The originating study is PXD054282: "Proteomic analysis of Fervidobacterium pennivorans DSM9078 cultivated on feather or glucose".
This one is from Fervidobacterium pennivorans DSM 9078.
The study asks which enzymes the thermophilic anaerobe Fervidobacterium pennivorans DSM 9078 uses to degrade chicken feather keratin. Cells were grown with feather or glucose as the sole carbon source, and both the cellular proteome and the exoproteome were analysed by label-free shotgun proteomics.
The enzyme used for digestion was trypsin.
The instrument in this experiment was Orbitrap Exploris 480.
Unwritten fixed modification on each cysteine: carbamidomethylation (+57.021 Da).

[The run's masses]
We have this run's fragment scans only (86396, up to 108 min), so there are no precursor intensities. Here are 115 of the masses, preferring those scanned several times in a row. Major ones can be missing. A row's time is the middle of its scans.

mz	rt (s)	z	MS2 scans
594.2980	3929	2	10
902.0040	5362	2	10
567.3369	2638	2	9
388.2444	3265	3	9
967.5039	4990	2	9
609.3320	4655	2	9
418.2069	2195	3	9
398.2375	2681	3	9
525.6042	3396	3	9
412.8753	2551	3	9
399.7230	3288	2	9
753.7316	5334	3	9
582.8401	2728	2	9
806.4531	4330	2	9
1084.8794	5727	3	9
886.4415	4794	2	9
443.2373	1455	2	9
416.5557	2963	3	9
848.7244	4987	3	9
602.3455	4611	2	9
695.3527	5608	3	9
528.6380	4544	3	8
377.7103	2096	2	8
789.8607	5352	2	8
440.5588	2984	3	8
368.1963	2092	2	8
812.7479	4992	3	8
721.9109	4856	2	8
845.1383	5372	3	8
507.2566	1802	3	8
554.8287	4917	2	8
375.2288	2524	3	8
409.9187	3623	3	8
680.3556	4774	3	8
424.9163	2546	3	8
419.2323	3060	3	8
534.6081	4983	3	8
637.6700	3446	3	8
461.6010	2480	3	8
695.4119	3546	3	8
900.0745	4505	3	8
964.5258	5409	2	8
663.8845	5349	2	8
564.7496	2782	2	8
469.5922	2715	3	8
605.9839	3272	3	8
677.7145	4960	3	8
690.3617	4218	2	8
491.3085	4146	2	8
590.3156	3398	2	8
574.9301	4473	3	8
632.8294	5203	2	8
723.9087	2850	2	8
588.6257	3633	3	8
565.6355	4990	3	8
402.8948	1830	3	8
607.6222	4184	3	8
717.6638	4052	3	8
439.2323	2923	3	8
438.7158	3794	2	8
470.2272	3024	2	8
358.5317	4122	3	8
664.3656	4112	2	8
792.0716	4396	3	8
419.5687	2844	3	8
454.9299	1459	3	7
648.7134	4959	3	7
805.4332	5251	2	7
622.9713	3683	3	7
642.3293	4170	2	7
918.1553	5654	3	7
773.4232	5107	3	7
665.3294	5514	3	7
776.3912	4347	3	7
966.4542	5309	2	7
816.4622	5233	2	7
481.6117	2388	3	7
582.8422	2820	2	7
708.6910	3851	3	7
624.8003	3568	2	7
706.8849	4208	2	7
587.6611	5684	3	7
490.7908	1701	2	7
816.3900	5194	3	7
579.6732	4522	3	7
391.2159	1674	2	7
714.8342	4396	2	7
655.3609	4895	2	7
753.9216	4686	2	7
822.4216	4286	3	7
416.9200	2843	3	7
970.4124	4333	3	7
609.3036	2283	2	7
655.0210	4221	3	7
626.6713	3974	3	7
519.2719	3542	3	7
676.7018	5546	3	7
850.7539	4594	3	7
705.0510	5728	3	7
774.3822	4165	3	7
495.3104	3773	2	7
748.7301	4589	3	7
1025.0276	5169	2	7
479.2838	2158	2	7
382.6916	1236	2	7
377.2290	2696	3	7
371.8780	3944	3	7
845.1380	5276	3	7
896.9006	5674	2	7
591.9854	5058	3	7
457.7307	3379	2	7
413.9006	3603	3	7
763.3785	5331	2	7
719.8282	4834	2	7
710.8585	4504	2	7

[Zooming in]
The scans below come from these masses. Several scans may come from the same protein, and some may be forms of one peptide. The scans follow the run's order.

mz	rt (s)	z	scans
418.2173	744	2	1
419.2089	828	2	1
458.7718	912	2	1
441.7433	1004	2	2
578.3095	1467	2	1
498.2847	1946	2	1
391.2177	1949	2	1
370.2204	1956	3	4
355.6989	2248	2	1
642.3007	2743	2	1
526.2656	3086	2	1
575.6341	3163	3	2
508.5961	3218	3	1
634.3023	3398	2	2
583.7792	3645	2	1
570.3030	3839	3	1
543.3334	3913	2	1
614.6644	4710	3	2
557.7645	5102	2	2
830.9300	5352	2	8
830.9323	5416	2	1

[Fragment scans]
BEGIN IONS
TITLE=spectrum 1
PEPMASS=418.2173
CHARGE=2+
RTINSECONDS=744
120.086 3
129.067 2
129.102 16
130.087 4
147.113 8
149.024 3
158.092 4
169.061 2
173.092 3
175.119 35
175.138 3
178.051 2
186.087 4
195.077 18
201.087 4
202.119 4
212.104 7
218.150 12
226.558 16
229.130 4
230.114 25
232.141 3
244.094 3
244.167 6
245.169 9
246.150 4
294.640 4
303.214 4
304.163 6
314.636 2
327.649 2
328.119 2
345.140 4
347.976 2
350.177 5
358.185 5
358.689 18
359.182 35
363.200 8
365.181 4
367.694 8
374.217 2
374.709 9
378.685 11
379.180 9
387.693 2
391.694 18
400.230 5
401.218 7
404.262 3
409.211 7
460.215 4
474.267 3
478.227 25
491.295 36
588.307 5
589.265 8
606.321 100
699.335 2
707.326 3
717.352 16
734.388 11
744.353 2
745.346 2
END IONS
Leading candidate: TQDSTRK
P(correct): 0.99
Close rivals: none
Source protein: Ion-translocating oxidoreductase complex subunit D (rnfD, H9U9Z5)
Peak annotations: 606.32 [y5], 491.30 [y4], 359.18 [y6-NH3^2], 230.11 [b2], 358.69 [y6-H2O^2], 717.35 [y6-NH3], 129.10 [y1-H2O], 147.11 [y1], 367.69 [y6^2], 212.10 [b2-H2O], 409.21 [p-H2O^2], 588.31 [y5-H2O], 130.09 [y1-NH3], 246.15 [y4^2], 460.22 [DSTR internal], 202.12 [a2], 303.21 [y2], 345.14 [b3], 404.26 [y3], 244.09 [QD internal], 474.27 [y4-NH3]

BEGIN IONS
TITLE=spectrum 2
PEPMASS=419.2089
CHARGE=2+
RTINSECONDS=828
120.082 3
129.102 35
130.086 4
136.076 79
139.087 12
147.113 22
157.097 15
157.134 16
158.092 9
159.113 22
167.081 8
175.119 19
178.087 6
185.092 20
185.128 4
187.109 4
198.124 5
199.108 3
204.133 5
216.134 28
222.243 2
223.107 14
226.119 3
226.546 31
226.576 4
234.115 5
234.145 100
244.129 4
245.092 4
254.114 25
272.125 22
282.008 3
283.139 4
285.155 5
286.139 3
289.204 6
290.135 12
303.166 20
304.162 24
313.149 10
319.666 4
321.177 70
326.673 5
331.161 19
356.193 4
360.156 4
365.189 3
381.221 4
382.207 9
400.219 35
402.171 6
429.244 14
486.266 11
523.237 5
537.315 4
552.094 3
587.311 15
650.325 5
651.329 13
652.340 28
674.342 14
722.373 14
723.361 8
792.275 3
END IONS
Leading candidate: YSTGPGAGK
P(correct): 0.99
Close rivals: none
Source protein: DUF4382 domain-containing protein (Ferpe_0803, H9UBM6)
Peak annotations: 136.08 [immonium Y], 129.10 [y1-H2O], 147.11 [y1], 587.31 [y7], 674.34 [y8], 223.11 [a2], 429.24 [y5], 486.27 [y6], 313.15 [TGPG internal], 285.16 [y7-H2O^2], 204.13 [y2], 130.09 [y1-NH3], 283.14 [GPGA internal], 187.11 [y2-NH3], 226.12 [PGA internal]

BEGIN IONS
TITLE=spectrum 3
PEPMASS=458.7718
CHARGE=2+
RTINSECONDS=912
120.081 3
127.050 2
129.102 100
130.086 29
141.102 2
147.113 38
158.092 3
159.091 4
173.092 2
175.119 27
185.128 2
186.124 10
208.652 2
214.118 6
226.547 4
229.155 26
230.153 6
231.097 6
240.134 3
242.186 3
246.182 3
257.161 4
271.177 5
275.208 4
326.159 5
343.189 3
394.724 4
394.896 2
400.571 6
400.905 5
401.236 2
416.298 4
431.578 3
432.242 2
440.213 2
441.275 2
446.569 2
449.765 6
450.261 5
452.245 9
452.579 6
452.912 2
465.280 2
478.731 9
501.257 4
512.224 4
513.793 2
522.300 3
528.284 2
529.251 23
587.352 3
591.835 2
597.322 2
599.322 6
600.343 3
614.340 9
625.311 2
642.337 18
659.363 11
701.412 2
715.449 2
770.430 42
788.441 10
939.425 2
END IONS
Leading candidate: WRGELKK
P(correct): 0.90
Close rivals: none
Source protein: DUF4382 domain-containing protein (Ferpe_0803, H9UBM6)
Peak annotations: 129.10 [y1-H2O], 770.43 [b6], 147.11 [y1], 130.09 [y1-NH3], 529.25 [b4], 642.34 [b5], 614.34 [a5], 449.77 [p-H2O^2], 450.26 [p-NH3^2], 326.16 [b2-NH3], 501.26 [a4], 275.21 [y2], 512.22 [b4-NH3], 159.09 [immonium W], 343.19 [b2], 625.31 [b5-NH3]

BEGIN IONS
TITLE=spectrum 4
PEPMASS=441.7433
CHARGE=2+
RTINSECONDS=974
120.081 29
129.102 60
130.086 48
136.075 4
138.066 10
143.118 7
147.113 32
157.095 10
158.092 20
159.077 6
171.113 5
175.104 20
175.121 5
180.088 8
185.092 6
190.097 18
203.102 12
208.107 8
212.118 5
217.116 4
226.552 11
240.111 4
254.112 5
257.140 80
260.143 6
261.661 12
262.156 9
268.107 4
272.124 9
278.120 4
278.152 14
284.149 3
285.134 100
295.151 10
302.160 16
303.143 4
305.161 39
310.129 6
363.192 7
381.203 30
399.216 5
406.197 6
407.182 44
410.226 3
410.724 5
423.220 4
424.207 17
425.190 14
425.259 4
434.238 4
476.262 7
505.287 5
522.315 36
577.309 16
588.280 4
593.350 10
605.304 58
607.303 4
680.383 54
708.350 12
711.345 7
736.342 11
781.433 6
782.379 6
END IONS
Leading candidate: TTSAPHLR
P(correct): 0.99
Close rivals: none
Source protein: Ion-translocating oxidoreductase complex subunit D (rnfD, H9U9Z5)
Peak annotations: 680.38 [y6], 522.32 [y4], 158.09 [y1-NH3], 261.66 [y4^2], 203.10 [b2], 593.35 [y5], 272.12 [b3-H2O], 185.09 [b2-H2O], 781.43 [y7], 175.12 [y1], 505.29 [y4-NH3], 425.26 [y3]

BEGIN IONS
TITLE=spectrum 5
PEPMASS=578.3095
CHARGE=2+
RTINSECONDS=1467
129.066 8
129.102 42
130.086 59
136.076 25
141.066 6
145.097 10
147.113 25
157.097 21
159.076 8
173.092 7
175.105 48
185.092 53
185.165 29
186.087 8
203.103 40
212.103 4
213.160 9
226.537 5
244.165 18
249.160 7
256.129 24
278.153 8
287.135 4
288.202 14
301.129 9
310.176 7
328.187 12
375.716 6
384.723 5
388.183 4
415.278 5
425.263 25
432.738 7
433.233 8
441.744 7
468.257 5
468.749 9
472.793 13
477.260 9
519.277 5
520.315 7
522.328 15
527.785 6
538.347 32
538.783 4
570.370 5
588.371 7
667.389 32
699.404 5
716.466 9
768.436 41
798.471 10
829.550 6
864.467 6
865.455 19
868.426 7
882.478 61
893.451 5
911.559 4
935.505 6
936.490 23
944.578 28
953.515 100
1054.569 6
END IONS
Leading candidate: TTANTELHLR
P(correct): 0.99
Close rivals: none
Source protein: DUF4382 domain-containing protein (Ferpe_0803, H9UBM6)
Peak annotations: 953.52 [y8], 882.48 [y7], 185.09 [b2-H2O], 175.11 [a2], 768.44 [y6], 203.10 [b2], 538.35 [y4], 667.39 [y5], 425.26 [y3], 256.13 [b3-H2O], 936.49 [y8-NH3], 865.46 [y7-NH3], 288.20 [y2], 145.10 [TA-CO internal], 477.26 [y8^2], 468.75 [y8-NH3^2], 186.09 [AN internal], 433.23 [y7-NH3^2], 868.43 [b8], 441.74 [y7^2], 173.09 [TA internal], 432.74 [y7-H2O^2], 864.47 [y7-H2O], 1054.57 [y9], 375.72 [y6-H2O^2], 935.51 [y8-H2O], 527.79 [y9^2], 468.26 [y8-H2O^2], 519.28 [y9-NH3^2], 384.72 [y6^2], 287.14 [TAN internal], 388.18 [b4]
Probably mixed in: IVDIKKDVVK (2+, m/z 578.87): 147.11 [y1], 213.16 [b2], 328.19 [b3], 588.37 [y5], 716.47 [y6], 829.55 [y7], 911.56 [b8], 944.58 [y8]

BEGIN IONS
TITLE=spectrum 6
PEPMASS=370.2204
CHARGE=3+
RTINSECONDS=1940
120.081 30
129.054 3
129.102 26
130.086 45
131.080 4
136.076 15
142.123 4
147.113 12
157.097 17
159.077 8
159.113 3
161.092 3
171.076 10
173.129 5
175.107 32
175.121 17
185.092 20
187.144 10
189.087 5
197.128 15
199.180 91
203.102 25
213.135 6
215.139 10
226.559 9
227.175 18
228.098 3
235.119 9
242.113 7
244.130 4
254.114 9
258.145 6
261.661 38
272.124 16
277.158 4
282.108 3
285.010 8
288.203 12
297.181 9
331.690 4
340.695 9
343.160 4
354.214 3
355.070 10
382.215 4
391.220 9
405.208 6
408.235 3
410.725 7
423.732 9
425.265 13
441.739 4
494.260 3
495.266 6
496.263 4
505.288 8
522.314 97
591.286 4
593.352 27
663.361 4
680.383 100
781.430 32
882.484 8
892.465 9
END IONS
Against scan 4, this peptide measures about 226.17 Da heavier. Recurring here: that scan's y1, y3, y4, y4^2, y5, y6 and y7.
Leading candidate: LLTTSAPHLR
P(correct): 0.99
Close rivals: none
Source protein: Ion-translocating oxidoreductase complex subunit D (rnfD, H9U9Z5)
Peak annotations: 680.38 [y6], 522.31 [y4], 199.18 [a2], 261.66 [y4^2], 175.11 [TT-CO internal], 781.43 [y7], 593.35 [y5], 203.10 [TT internal], 185.09 [TT-H2O internal], 227.18 [b2], 175.12 [y1], 197.13 [LT-H2O internal], 425.27 [y3], 288.20 [y2], 187.14 [LT-CO internal], 215.14 [LT internal], 171.08 [TS-H2O internal], 340.70 [y6^2], 235.12 [PH internal], 391.22 [y7^2], 297.18 [y5^2], 505.29 [y4-NH3], 159.08 [SA internal], 882.48 [y8], 213.14 [y3^2], 189.09 [TS internal], 331.69 [y6-H2O^2], 663.36 [y6-NH3], 131.08 [SA-CO internal], 441.74 [y8^2], 382.22 [y7-H2O^2], 161.09 [TS-CO internal], 408.24 [y3-NH3]

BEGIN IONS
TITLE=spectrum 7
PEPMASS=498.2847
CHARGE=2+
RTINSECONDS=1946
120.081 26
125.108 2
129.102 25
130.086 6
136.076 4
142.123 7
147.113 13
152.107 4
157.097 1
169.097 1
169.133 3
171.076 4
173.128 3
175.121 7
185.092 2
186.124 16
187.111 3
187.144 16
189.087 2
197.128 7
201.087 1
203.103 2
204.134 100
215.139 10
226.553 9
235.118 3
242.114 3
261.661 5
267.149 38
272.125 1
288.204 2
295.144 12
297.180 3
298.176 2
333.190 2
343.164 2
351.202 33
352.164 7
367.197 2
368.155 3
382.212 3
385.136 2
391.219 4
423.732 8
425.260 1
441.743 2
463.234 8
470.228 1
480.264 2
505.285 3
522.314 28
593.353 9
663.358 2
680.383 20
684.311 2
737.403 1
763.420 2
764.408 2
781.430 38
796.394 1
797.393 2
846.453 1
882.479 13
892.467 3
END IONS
Against scan 4, the neutral mass is about 113.08 Da heavier. Shared peaks include that scan's y1, y3, y4, y4^2, y5, y6 and y7.
Leading candidate: LTTSAPHLR
P(correct): 0.99
Close rivals: none
Source protein: Ion-translocating oxidoreductase complex subunit D (rnfD, H9U9Z5)
Peak annotations: 781.43 [y7], 522.31 [y4], 680.38 [y6], 187.14 [a2], 882.48 [y8], 215.14 [b2], 593.35 [y5], 197.13 [b2-H2O], 175.12 [y1], 261.66 [y4^2], 391.22 [y7^2], 505.29 [y4-NH3], 382.21 [y7-H2O^2], 297.18 [y5^2], 298.18 [b3-H2O], 288.20 [y2], 763.42 [y7-H2O], 764.41 [y7-NH3], 441.74 [y8^2], 663.36 [y6-NH3], 425.26 [y3]

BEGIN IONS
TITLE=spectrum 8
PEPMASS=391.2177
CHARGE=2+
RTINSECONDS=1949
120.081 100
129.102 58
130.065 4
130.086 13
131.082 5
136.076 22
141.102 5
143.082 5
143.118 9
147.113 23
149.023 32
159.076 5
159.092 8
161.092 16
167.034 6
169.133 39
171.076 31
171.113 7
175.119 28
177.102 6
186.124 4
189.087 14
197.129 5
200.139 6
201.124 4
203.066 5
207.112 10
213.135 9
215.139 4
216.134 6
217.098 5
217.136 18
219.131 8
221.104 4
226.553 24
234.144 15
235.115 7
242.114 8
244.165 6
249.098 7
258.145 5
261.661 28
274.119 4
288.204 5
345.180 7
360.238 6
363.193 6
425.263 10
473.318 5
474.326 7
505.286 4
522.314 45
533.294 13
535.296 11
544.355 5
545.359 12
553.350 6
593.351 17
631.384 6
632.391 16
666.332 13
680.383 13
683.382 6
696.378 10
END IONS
Compared with scan 4, the neutral mass is about 101.05 Da lighter. Shared peaks include scan 4's y1, y3, y4, y4^2, y5 and y6.
Leading candidate: TSAPHLR
P(correct): 0.99
Close rivals: none
Source protein: Ion-translocating oxidoreductase complex subunit D (rnfD, H9U9Z5)
Peak annotations: 522.31 [y4], 171.08 [b2-H2O], 261.66 [y4^2], 175.12 [y1], 593.35 [y5], 161.09 [a2], 189.09 [b2], 680.38 [y6], 425.26 [y3], 242.11 [b3-H2O], 288.20 [y2], 505.29 [y4-NH3]

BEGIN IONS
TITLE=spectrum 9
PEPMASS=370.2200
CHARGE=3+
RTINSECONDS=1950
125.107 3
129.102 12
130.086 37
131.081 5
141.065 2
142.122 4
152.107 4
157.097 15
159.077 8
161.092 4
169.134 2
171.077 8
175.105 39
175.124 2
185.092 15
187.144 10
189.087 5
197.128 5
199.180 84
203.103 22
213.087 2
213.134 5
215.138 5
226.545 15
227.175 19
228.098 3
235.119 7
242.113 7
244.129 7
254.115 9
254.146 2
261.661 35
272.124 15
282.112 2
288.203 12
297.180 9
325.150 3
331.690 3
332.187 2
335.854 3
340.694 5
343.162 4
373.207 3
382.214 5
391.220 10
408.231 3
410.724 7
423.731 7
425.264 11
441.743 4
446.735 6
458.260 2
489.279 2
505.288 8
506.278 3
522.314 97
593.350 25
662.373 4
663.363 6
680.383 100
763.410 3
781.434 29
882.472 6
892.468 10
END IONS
Same precursor as scan 6 and at about the same time. Recurring here: that scan's y5, y5^2, y6, y6^2, y7, y7^2, y8 and y8^2.
Leading candidate: LLTTSAPHLR
P(correct): 0.99
Close rivals: none
Source protein: Ion-translocating oxidoreductase complex subunit D (rnfD, H9U9Z5)
Peak annotations: 680.38 [y6], 522.31 [y4], 199.18 [a2], 261.66 [y4^2], 781.43 [y7], 593.35 [y5], 203.10 [TT internal], 227.18 [b2], 185.09 [TT-H2O internal], 288.20 [y2], 425.26 [y3], 391.22 [y7^2], 187.14 [LT-CO internal], 297.18 [y5^2], 171.08 [TS-H2O internal], 159.08 [SA internal], 505.29 [y4-NH3], 235.12 [PH internal], 882.47 [y8], 663.36 [y6-NH3], 213.13 [y3^2], 340.69 [y6^2], 215.14 [LT internal], 131.08 [SA-CO internal], 382.21 [y7-H2O^2], 189.09 [TS internal], 197.13 [LT-H2O internal], 662.37 [y6-H2O], 441.74 [y8^2], 161.09 [TS-CO internal], 331.69 [y6-H2O^2], 408.23 [y3-NH3], 141.07 [SA-H2O internal], 489.28 [y9-H2O^2]

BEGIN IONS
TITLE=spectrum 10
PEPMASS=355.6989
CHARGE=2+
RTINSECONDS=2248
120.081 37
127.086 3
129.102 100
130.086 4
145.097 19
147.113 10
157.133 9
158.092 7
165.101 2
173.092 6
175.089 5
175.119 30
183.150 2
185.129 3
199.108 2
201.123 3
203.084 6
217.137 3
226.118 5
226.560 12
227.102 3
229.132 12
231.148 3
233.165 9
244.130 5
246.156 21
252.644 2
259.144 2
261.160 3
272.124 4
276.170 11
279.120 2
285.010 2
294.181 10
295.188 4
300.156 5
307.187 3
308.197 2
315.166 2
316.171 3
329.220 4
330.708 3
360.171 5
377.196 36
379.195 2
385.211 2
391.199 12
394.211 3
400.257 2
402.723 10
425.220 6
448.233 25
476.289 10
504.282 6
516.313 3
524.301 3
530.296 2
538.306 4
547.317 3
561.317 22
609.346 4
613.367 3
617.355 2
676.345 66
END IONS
Leading candidate: unknown
Part of the spectrum fits: IFKDIAMAR (3+, m/z 355.54): 175.12 [y1], 246.16 [y2], 261.16 [b2], 377.20 [y3], 448.23 [y4], 504.28 [b4], 561.32 [y5], 676.35 [y6]

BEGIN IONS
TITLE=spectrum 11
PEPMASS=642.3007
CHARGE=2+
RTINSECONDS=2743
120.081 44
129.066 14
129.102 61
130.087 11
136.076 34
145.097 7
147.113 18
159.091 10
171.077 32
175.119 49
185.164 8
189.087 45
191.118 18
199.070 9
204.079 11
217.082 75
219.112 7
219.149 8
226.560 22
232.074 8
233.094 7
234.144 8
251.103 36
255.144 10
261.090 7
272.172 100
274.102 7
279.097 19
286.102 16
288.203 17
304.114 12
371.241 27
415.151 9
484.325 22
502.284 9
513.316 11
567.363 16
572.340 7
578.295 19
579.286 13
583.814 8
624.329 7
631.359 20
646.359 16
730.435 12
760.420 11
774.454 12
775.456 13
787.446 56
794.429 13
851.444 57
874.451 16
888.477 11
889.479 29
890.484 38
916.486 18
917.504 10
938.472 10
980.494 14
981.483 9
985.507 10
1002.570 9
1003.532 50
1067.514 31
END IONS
Leading candidate: TDSEGYM[Oxidation]LVPR
P(correct): 0.99
Close rivals: none
Source protein: DUF4382 domain-containing protein (Ferpe_0803, H9UBM6)
Peak annotations: 272.17 [y2], 217.08 [b2], 851.44 [y7], 787.45 [y7-CH4SO], 175.12 [y1], 189.09 [a2], 136.08 [immonium Y], 1067.51 [y9], 371.24 [y3], 484.33 [y4], 631.36 [y5], 916.49 [y8-CH4SO], 567.36 [y5-CH4SO], 286.10 [b3-H2O], 980.49 [y8], 794.43 [y6], 304.11 [b3], 255.14 [y2-NH3], 199.07 [b2-H2O], 274.10 [SEG internal]

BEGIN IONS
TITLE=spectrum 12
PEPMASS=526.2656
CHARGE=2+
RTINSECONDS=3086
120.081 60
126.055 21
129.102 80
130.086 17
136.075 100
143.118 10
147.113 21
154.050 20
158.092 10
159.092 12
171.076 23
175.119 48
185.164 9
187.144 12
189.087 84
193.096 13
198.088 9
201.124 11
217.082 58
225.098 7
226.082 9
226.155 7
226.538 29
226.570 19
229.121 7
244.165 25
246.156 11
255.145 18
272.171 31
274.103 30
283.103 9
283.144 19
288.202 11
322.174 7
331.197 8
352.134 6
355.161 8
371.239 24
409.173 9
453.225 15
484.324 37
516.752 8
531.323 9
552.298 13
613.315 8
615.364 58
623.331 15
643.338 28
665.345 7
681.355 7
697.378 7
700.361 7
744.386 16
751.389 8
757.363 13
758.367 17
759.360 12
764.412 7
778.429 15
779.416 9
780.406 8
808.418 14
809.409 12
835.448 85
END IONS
Against scan 11, the neutral mass is about 232.07 Da lighter. The peaks in common include that scan's y1, y2, y3 and y4. Moved by the same mass: that scan's y9 to 835.45 (y7 here).
Leading candidate: SEGYMLVPR
P(correct): 0.99
Close rivals: none
Source protein: DUF4382 domain-containing protein (Ferpe_0803, H9UBM6)
Peak annotations: 136.08 [immonium Y], 835.45 [y7], 189.09 [a2], 615.36 [y5], 217.08 [b2], 175.12 [y1], 484.32 [y4], 272.17 [y2], 274.10 [b3], 371.24 [y3], 255.15 [y2-NH3], 778.43 [y6], 158.09 [y1-NH3], 352.13 [GYM internal]

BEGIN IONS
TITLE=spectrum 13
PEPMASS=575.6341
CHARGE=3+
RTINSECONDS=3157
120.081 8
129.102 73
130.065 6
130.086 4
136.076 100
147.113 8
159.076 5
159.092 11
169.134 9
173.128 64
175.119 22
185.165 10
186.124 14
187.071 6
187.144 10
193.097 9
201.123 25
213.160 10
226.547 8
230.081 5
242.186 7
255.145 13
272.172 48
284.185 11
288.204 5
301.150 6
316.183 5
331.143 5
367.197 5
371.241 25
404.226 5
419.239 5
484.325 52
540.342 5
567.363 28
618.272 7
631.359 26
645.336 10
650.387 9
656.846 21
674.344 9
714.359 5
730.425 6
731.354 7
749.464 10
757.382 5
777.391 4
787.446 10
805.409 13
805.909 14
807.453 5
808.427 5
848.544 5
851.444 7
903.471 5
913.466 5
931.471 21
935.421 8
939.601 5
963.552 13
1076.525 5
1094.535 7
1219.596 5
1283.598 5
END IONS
Relative to scan 11, the neutral mass is about 441.29 Da heavier. Shared peaks include scan 11's y1, y2, y3, y4, y5 and y7.
Leading candidate: SIIKTDSEGYM[Oxidation]LVPR
P(correct): 0.99
Close rivals: none
Source protein: DUF4382 domain-containing protein (Ferpe_0803, H9UBM6)
Peak annotations: 136.08 [immonium Y], 173.13 [a2], 484.33 [y4], 272.17 [y2], 567.36 [y5-CH4SO], 631.36 [y5], 371.24 [y3], 201.12 [b2], 175.12 [y1], 931.47 [b9], 186.12 [y3^2], 255.15 [y2-NH3], 284.19 [y5-CH4SO^2], 213.16 [LV internal], 185.17 [LV-CO internal], 787.45 [y7-CH4SO], 1094.54 [b10], 851.44 [y7], 242.19 [IK internal], 730.43 [y6-CH4SO], 187.07 [EG internal], 1219.60 [y11-CH4SO], 913.47 [b9-H2O], 1283.60 [y11], 316.18 [y5^2], 159.08 [EG-CO internal], 1076.53 [b10-H2O], 777.39 [y6-NH3]

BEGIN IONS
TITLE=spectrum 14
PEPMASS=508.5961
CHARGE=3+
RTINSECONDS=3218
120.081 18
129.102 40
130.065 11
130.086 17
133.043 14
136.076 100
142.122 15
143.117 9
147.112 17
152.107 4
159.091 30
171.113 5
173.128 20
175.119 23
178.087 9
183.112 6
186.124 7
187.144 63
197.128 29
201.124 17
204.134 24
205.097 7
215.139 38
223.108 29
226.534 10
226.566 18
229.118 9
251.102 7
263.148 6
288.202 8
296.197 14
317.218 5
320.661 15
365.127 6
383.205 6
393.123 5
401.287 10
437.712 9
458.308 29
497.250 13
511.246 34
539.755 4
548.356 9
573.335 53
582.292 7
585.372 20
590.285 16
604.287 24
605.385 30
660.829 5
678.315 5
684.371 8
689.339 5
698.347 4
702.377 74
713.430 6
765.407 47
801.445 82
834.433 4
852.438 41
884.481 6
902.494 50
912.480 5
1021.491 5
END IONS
Leading candidate: RPRDDAYFWLGK
P(correct): 0.99
Close rivals: none
Source protein: DUF4382 domain-containing protein (Ferpe_0803, H9UBM6)
Peak annotations: 136.08 [immonium Y], 129.10 [y1-H2O], 511.25 [b8^2], 159.09 [immonium W], 204.13 [y2], 604.29 [b9^2], 120.08 [immonium F], 147.11 [y1], 130.09 [y1-NH3], 320.66 [b5^2], 437.71 [b7^2], 186.12 [y2-H2O], 263.15 [b4^2], 689.34 [b11^2], 1021.49 [b8], 660.83 [b10^2], 317.22 [y3]
Probably mixed in: ITVEDGILR (2+, m/z 508.29): 175.12 [y1], 215.14 [b2], 288.20 [y2], 401.29 [y3], 458.31 [y4], 573.34 [y5], 702.38 [y6], 801.45 [y7], 902.49 [y8]

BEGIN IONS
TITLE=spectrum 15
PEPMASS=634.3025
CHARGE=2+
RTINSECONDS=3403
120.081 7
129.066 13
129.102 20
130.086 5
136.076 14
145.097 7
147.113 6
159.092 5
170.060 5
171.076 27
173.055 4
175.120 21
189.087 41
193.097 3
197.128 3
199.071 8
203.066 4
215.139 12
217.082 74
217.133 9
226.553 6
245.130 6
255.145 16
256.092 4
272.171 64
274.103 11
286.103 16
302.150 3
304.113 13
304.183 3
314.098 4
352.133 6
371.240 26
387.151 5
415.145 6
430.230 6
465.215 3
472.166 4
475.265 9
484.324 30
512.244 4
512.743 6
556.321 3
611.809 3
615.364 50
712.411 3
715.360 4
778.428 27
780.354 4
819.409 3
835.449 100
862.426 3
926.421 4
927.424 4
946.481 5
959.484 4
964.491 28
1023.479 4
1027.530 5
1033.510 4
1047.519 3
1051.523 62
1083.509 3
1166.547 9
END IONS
Compared with scan 11, this peptide measures about 16.00 Da lighter. Shared peaks include that scan's b2, b3, y1, y2, y3 and y4. Shifted by that mass: scan 11's y5 to 615.36, y6 to 778.43, y7 to 835.45, y8 to 964.49, y9 to 1051.52.
Leading candidate: TDSEGYMLVPR
P(correct): 0.99
Close rivals: none
Source protein: DUF4382 domain-containing protein (Ferpe_0803, H9UBM6)
Peak annotations: 835.45 [y7], 217.08 [b2], 272.17 [y2], 1051.52 [y9], 615.36 [y5], 189.09 [a2], 484.32 [y4], 964.49 [y8], 778.43 [y6], 371.24 [y3], 175.12 [y1], 286.10 [b3-H2O], 255.15 [y2-NH3], 136.08 [immonium Y], 304.11 [b3], 274.10 [SEG internal], 1166.55 [y10], 199.07 [b2-H2O], 415.15 [b4-H2O], 245.13 [ML internal], 352.13 [GYM internal], 946.48 [y8-H2O], 203.07 [DS internal], 472.17 [b5-H2O], 256.09 [SEG-H2O internal], 1033.51 [y9-H2O], 465.22 [GYML internal], 197.13 [VP internal]

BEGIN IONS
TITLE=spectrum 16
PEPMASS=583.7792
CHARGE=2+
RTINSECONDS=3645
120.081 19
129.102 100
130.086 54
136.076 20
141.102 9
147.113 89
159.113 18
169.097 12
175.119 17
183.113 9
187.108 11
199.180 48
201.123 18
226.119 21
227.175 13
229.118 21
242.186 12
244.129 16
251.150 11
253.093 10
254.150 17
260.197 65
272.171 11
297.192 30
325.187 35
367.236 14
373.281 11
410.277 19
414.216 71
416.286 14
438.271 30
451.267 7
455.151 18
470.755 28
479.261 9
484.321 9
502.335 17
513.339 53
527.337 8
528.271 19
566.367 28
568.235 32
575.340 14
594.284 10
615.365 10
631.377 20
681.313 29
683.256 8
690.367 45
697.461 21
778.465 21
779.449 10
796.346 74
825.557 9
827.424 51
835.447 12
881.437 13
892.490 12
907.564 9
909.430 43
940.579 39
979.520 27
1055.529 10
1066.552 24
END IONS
Relative to scan 15, the neutral mass is about 101.05 Da lighter. Recurring here: scan 15's y1, y2, y4, y5 and y7.
Leading candidate: DSEGYMLVPR
P(correct): 0.75
Close rivals: none
Source protein: DUF4382 domain-containing protein (Ferpe_0803, H9UBM6), if the peptide is right
Peak annotations: 136.08 [immonium Y], 175.12 [y1], 835.45 [y7], 272.17 [y2], 615.37 [y5], 484.32 [y4]

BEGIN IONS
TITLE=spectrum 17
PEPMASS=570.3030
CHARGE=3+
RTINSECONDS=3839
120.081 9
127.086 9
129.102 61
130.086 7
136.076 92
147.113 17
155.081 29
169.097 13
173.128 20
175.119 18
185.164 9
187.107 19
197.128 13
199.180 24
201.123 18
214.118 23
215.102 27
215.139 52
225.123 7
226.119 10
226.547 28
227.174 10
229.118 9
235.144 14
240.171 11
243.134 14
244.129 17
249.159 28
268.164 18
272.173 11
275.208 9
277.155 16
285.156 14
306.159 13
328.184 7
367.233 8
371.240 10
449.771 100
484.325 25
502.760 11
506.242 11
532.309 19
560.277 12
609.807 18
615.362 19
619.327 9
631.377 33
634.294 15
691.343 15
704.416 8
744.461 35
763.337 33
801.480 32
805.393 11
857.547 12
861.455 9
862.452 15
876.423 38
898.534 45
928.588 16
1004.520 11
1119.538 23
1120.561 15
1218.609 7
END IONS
Compared with scan 13, this peptide measures about 15.99 Da lighter. Recurring here: that scan's b2, y1, y2, y3 and y4. Shifted by that mass: that scan's y5 to 615.36.
Leading candidate: SIIKTDSEGYMLVPR
P(correct): 0.99
Close rivals: none
Source protein: DUF4382 domain-containing protein (Ferpe_0803, H9UBM6)
Peak annotations: 136.08 [immonium Y], 484.33 [y4], 173.13 [a2], 615.36 [y5], 201.12 [b2], 175.12 [y1], 634.29 [y11^2], 272.17 [y2], 371.24 [y3]
Probably mixed in: VDLYVDKLEQAEMR (3+, m/z 570.29): 215.10 [b2], 306.16 [y2], 328.18 [b3], 506.24 [y4], 763.34 [y6], 876.42 [y7], 1004.52 [y8], 1218.61 [y10]

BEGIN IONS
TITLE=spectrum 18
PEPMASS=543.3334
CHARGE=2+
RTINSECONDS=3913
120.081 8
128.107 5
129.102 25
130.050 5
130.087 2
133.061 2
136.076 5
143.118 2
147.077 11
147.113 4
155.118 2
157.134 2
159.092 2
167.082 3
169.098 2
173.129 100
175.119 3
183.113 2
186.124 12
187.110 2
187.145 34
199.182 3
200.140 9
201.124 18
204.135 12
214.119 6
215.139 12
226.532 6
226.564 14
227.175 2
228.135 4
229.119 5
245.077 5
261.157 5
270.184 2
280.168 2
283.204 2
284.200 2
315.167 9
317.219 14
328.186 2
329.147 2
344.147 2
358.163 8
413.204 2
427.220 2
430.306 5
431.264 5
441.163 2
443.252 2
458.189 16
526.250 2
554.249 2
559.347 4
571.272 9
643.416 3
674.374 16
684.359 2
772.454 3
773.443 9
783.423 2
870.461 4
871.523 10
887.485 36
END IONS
Leading candidate: no peptide assigned
Part of the spectrum fits: SINVDEIIGK (2+, m/z 544.30): 147.11 [y1], 201.12 [b2], 204.14 [y2], 315.17 [b3], 317.22 [y3], 430.31 [y4], 559.35 [y5], 674.37 [y6], 773.44 [y7], 887.49 [y8]

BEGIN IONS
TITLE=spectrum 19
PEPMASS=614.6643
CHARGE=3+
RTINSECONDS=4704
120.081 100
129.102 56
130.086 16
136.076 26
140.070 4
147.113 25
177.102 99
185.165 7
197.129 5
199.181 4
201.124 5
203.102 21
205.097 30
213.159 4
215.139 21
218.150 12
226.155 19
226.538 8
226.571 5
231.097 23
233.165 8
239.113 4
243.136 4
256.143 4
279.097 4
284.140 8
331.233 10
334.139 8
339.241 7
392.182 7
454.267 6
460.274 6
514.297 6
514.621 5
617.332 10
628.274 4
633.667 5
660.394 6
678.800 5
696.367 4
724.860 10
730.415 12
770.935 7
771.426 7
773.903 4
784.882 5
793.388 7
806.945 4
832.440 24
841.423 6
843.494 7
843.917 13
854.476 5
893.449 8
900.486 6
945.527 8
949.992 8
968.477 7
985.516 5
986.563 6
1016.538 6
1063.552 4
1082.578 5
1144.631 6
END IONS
Leading candidate: TEAPWIKDIEHLYVK
P(correct): 0.90
Close rivals: none
Source protein: DUF4382 domain-containing protein (Ferpe_0803, H9UBM6)
Peak annotations: 129.10 [y1-H2O], 136.08 [immonium Y], 147.11 [y1], 231.10 [b2], 203.10 [a2], 130.09 [y1-NH3], 770.94 [y12^2], 1144.63 [y9], 1016.54 [y8]

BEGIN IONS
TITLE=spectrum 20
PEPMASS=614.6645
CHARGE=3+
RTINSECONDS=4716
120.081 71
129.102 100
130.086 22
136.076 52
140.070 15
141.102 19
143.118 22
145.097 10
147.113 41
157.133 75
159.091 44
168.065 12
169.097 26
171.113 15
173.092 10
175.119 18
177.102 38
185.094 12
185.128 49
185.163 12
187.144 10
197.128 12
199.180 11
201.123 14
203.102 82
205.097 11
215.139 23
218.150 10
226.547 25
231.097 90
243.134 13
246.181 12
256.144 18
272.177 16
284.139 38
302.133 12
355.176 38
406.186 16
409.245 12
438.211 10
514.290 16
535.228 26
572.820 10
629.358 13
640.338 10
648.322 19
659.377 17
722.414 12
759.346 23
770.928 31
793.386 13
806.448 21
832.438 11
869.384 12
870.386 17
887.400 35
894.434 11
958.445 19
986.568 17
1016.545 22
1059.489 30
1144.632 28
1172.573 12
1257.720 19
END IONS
Same precursor as scan 19 and at about the same time. Shared peaks include scan 19's b2, y1, y8, y9 and y12^2.
Leading candidate: TEAPWIKDIEHLYVK
P(correct): 0.99
Close rivals: none
Source protein: DUF4382 domain-containing protein (Ferpe_0803, H9UBM6)
Peak annotations: 129.10 [y1-H2O], 231.10 [b2], 203.10 [a2], 136.08 [immonium Y], 159.09 [immonium W], 147.11 [y1], 355.18 [APW internal], 770.93 [y12^2], 1144.63 [y9], 130.09 [y1-NH3], 1016.55 [y8], 806.45 [y13^2], 1257.72 [y10], 514.29 [y12^3], 629.36 [y10^2], 409.25 [y3], 302.13 [b3], 246.18 [y2], 572.82 [y9^2]

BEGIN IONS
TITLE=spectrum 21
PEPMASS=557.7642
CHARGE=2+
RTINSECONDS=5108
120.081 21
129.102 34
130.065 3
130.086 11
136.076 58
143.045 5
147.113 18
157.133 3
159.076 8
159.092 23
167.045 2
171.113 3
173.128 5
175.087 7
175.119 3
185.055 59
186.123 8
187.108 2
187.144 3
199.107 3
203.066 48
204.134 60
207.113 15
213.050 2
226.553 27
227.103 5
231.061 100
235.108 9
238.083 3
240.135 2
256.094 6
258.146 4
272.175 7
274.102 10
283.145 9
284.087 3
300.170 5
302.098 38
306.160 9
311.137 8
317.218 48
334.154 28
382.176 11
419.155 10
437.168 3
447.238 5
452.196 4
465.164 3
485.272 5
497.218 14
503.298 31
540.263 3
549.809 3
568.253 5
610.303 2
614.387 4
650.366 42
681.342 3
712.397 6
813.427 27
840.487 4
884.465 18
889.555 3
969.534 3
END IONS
Against scan 14, this peptide measures about 409.25 Da lighter. The peaks in common include scan 14's y1, y2 and y3.
Leading candidate: DDAYFWLGK
P(correct): 0.99
Close rivals: none
Source protein: DUF4382 domain-containing protein (Ferpe_0803, H9UBM6)
Peak annotations: 231.06 [b2], 204.13 [y2], 136.08 [immonium Y], 203.07 [a2], 317.22 [y3], 650.37 [y5], 302.10 [b3], 129.10 [y1-H2O], 503.30 [y4], 334.15 [FW internal], 813.43 [y6], 159.09 [immonium W], 120.08 [immonium F], 147.11 [y1], 884.47 [y7], 207.11 [AY-CO internal], 497.22 [YFW internal], 130.09 [y1-NH3], 382.18 [AYF internal], 274.10 [a3], 283.15 [YF-CO internal], 306.16 [FW-CO internal], 235.11 [AY internal], 186.12 [y2-H2O], 311.14 [YF internal], 272.18 [WL-CO internal], 447.24 [FWL internal], 300.17 [WL internal], 568.25 [AYFW internal], 171.11 [LG internal], 284.09 [b3-H2O], 437.17 [a4], 465.16 [b4], 187.11 [y2-NH3], 610.30 [YFWL internal], 213.05 [b2-H2O]

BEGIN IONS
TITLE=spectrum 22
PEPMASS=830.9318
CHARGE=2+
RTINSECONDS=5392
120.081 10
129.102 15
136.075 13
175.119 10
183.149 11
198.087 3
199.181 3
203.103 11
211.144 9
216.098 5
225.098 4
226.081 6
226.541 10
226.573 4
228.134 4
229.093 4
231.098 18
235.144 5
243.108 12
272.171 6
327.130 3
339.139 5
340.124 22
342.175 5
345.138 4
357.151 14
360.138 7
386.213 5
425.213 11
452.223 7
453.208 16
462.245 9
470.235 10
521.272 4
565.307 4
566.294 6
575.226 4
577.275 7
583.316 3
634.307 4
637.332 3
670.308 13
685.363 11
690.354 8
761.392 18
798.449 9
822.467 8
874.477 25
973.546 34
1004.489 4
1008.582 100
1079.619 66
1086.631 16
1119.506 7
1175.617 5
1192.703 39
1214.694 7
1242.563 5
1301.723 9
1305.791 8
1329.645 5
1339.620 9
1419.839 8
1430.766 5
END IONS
Leading candidate: TEESQIVLAIDWTR
P(correct): 0.99
Close rivals: none
Source protein: DUF4382 domain-containing protein (Ferpe_0803, H9UBM6)
Peak annotations: 973.55 [y8], 874.48 [y7], 761.39 [y6], 231.10 [b2], 1086.63 [y9], 670.31 [b6-H2O], 203.10 [a2], 175.12 [y1], 462.25 [y3], 1301.72 [y11], 690.35 [y5], 360.14 [b3], 577.28 [y4], 1214.69 [y10], 1430.77 [y12], 575.23 [b5], 345.14 [ESQ internal], 327.13 [ESQ-H2O internal]

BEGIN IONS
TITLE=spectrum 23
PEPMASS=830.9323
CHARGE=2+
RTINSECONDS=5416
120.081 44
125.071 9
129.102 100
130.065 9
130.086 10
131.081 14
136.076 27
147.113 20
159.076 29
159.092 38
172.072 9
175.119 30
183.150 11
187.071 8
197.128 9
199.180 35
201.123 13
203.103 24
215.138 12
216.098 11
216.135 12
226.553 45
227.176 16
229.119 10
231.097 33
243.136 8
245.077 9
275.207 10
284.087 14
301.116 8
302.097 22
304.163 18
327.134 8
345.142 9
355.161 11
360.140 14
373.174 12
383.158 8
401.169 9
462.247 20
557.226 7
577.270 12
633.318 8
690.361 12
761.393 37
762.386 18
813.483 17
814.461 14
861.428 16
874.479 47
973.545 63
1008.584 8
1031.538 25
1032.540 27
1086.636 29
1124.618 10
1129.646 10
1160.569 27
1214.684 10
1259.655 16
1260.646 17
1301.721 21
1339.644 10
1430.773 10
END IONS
The same precursor as scan 22 and at about the same time. The peaks in common include scan 22's y5, y6, y7, y8, y9, y10, y11 and y12.
Leading candidate: TEESQIVLAIDWTR
P(correct): 0.99
Close rivals: none
Source protein: DUF4382 domain-containing protein (Ferpe_0803, H9UBM6)
Peak annotations: 973.55 [y8], 874.48 [y7], 159.09 [immonium W], 761.39 [y6], 231.10 [b2], 175.12 [y1], 1086.64 [y9], 203.10 [a2], 1301.72 [y11], 462.25 [y3], 360.14 [b3], 577.27 [y4], 690.36 [y5], 1214.68 [y10], 1430.77 [y12], 345.14 [ESQ internal], 557.23 [b5-H2O]

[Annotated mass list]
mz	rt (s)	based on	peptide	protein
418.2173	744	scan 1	TQDSTRK	rnfD
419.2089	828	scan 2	YSTGPGAGK	DUF4382 domain-containing protein (H9UBM6)
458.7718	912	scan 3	WRGELKK	DUF4382 domain-containing protein (H9UBM6)
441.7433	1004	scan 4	TTSAPHLR	rnfD
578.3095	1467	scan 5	TTANTELHLR	DUF4382 domain-containing protein (H9UBM6)
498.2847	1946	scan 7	LTTSAPHLR	rnfD
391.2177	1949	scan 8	TSAPHLR	rnfD
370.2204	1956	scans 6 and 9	LLTTSAPHLR	rnfD
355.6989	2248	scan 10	unassigned	-
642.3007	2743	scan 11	TDSEGYM[Oxidation]LVPR	DUF4382 domain-containing protein (H9UBM6)
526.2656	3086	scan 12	SEGYMLVPR	DUF4382 domain-containing protein (H9UBM6)
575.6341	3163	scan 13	SIIKTDSEGYM[Oxidation]LVPR	DUF4382 domain-containing protein (H9UBM6)
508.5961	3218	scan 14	RPRDDAYFWLGK	DUF4382 domain-containing protein (H9UBM6)
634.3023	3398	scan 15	TDSEGYMLVPR	DUF4382 domain-containing protein (H9UBM6)
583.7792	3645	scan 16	DSEGYMLVPR (uncertain)	DUF4382 domain-containing protein (H9UBM6), if the peptide is right
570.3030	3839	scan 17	SIIKTDSEGYMLVPR	DUF4382 domain-containing protein (H9UBM6)
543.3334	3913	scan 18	unassigned	-
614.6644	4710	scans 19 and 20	TEAPWIKDIEHLYVK	DUF4382 domain-containing protein (H9UBM6)
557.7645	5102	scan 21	DDAYFWLGK	DUF4382 domain-containing protein (H9UBM6)
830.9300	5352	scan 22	TEESQIVLAIDWTR	DUF4382 domain-containing protein (H9UBM6)
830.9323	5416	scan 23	TEESQIVLAIDWTR	DUF4382 domain-containing protein (H9UBM6)

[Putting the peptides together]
- Scans 1, 4, 6, 7, 8 and 9: 5 peptides of Ion-translocating oxidoreductase complex subunit D (rnfD, H9U9Z5). These scans cover residues 6-22 of its 327 residues.
- Scans 2, 3, 5, 11, 12, 13, 14, 15, 17, 19, 20, 21, 22 and 23: 10 peptides of DUF4382 domain-containing protein (Ferpe_0803, H9UBM6). These scans cover residues 65-79, 87-95, 169-197, 202-208, 248-259 and 299-308 of its 313 residues. Scan 16 may belong here too.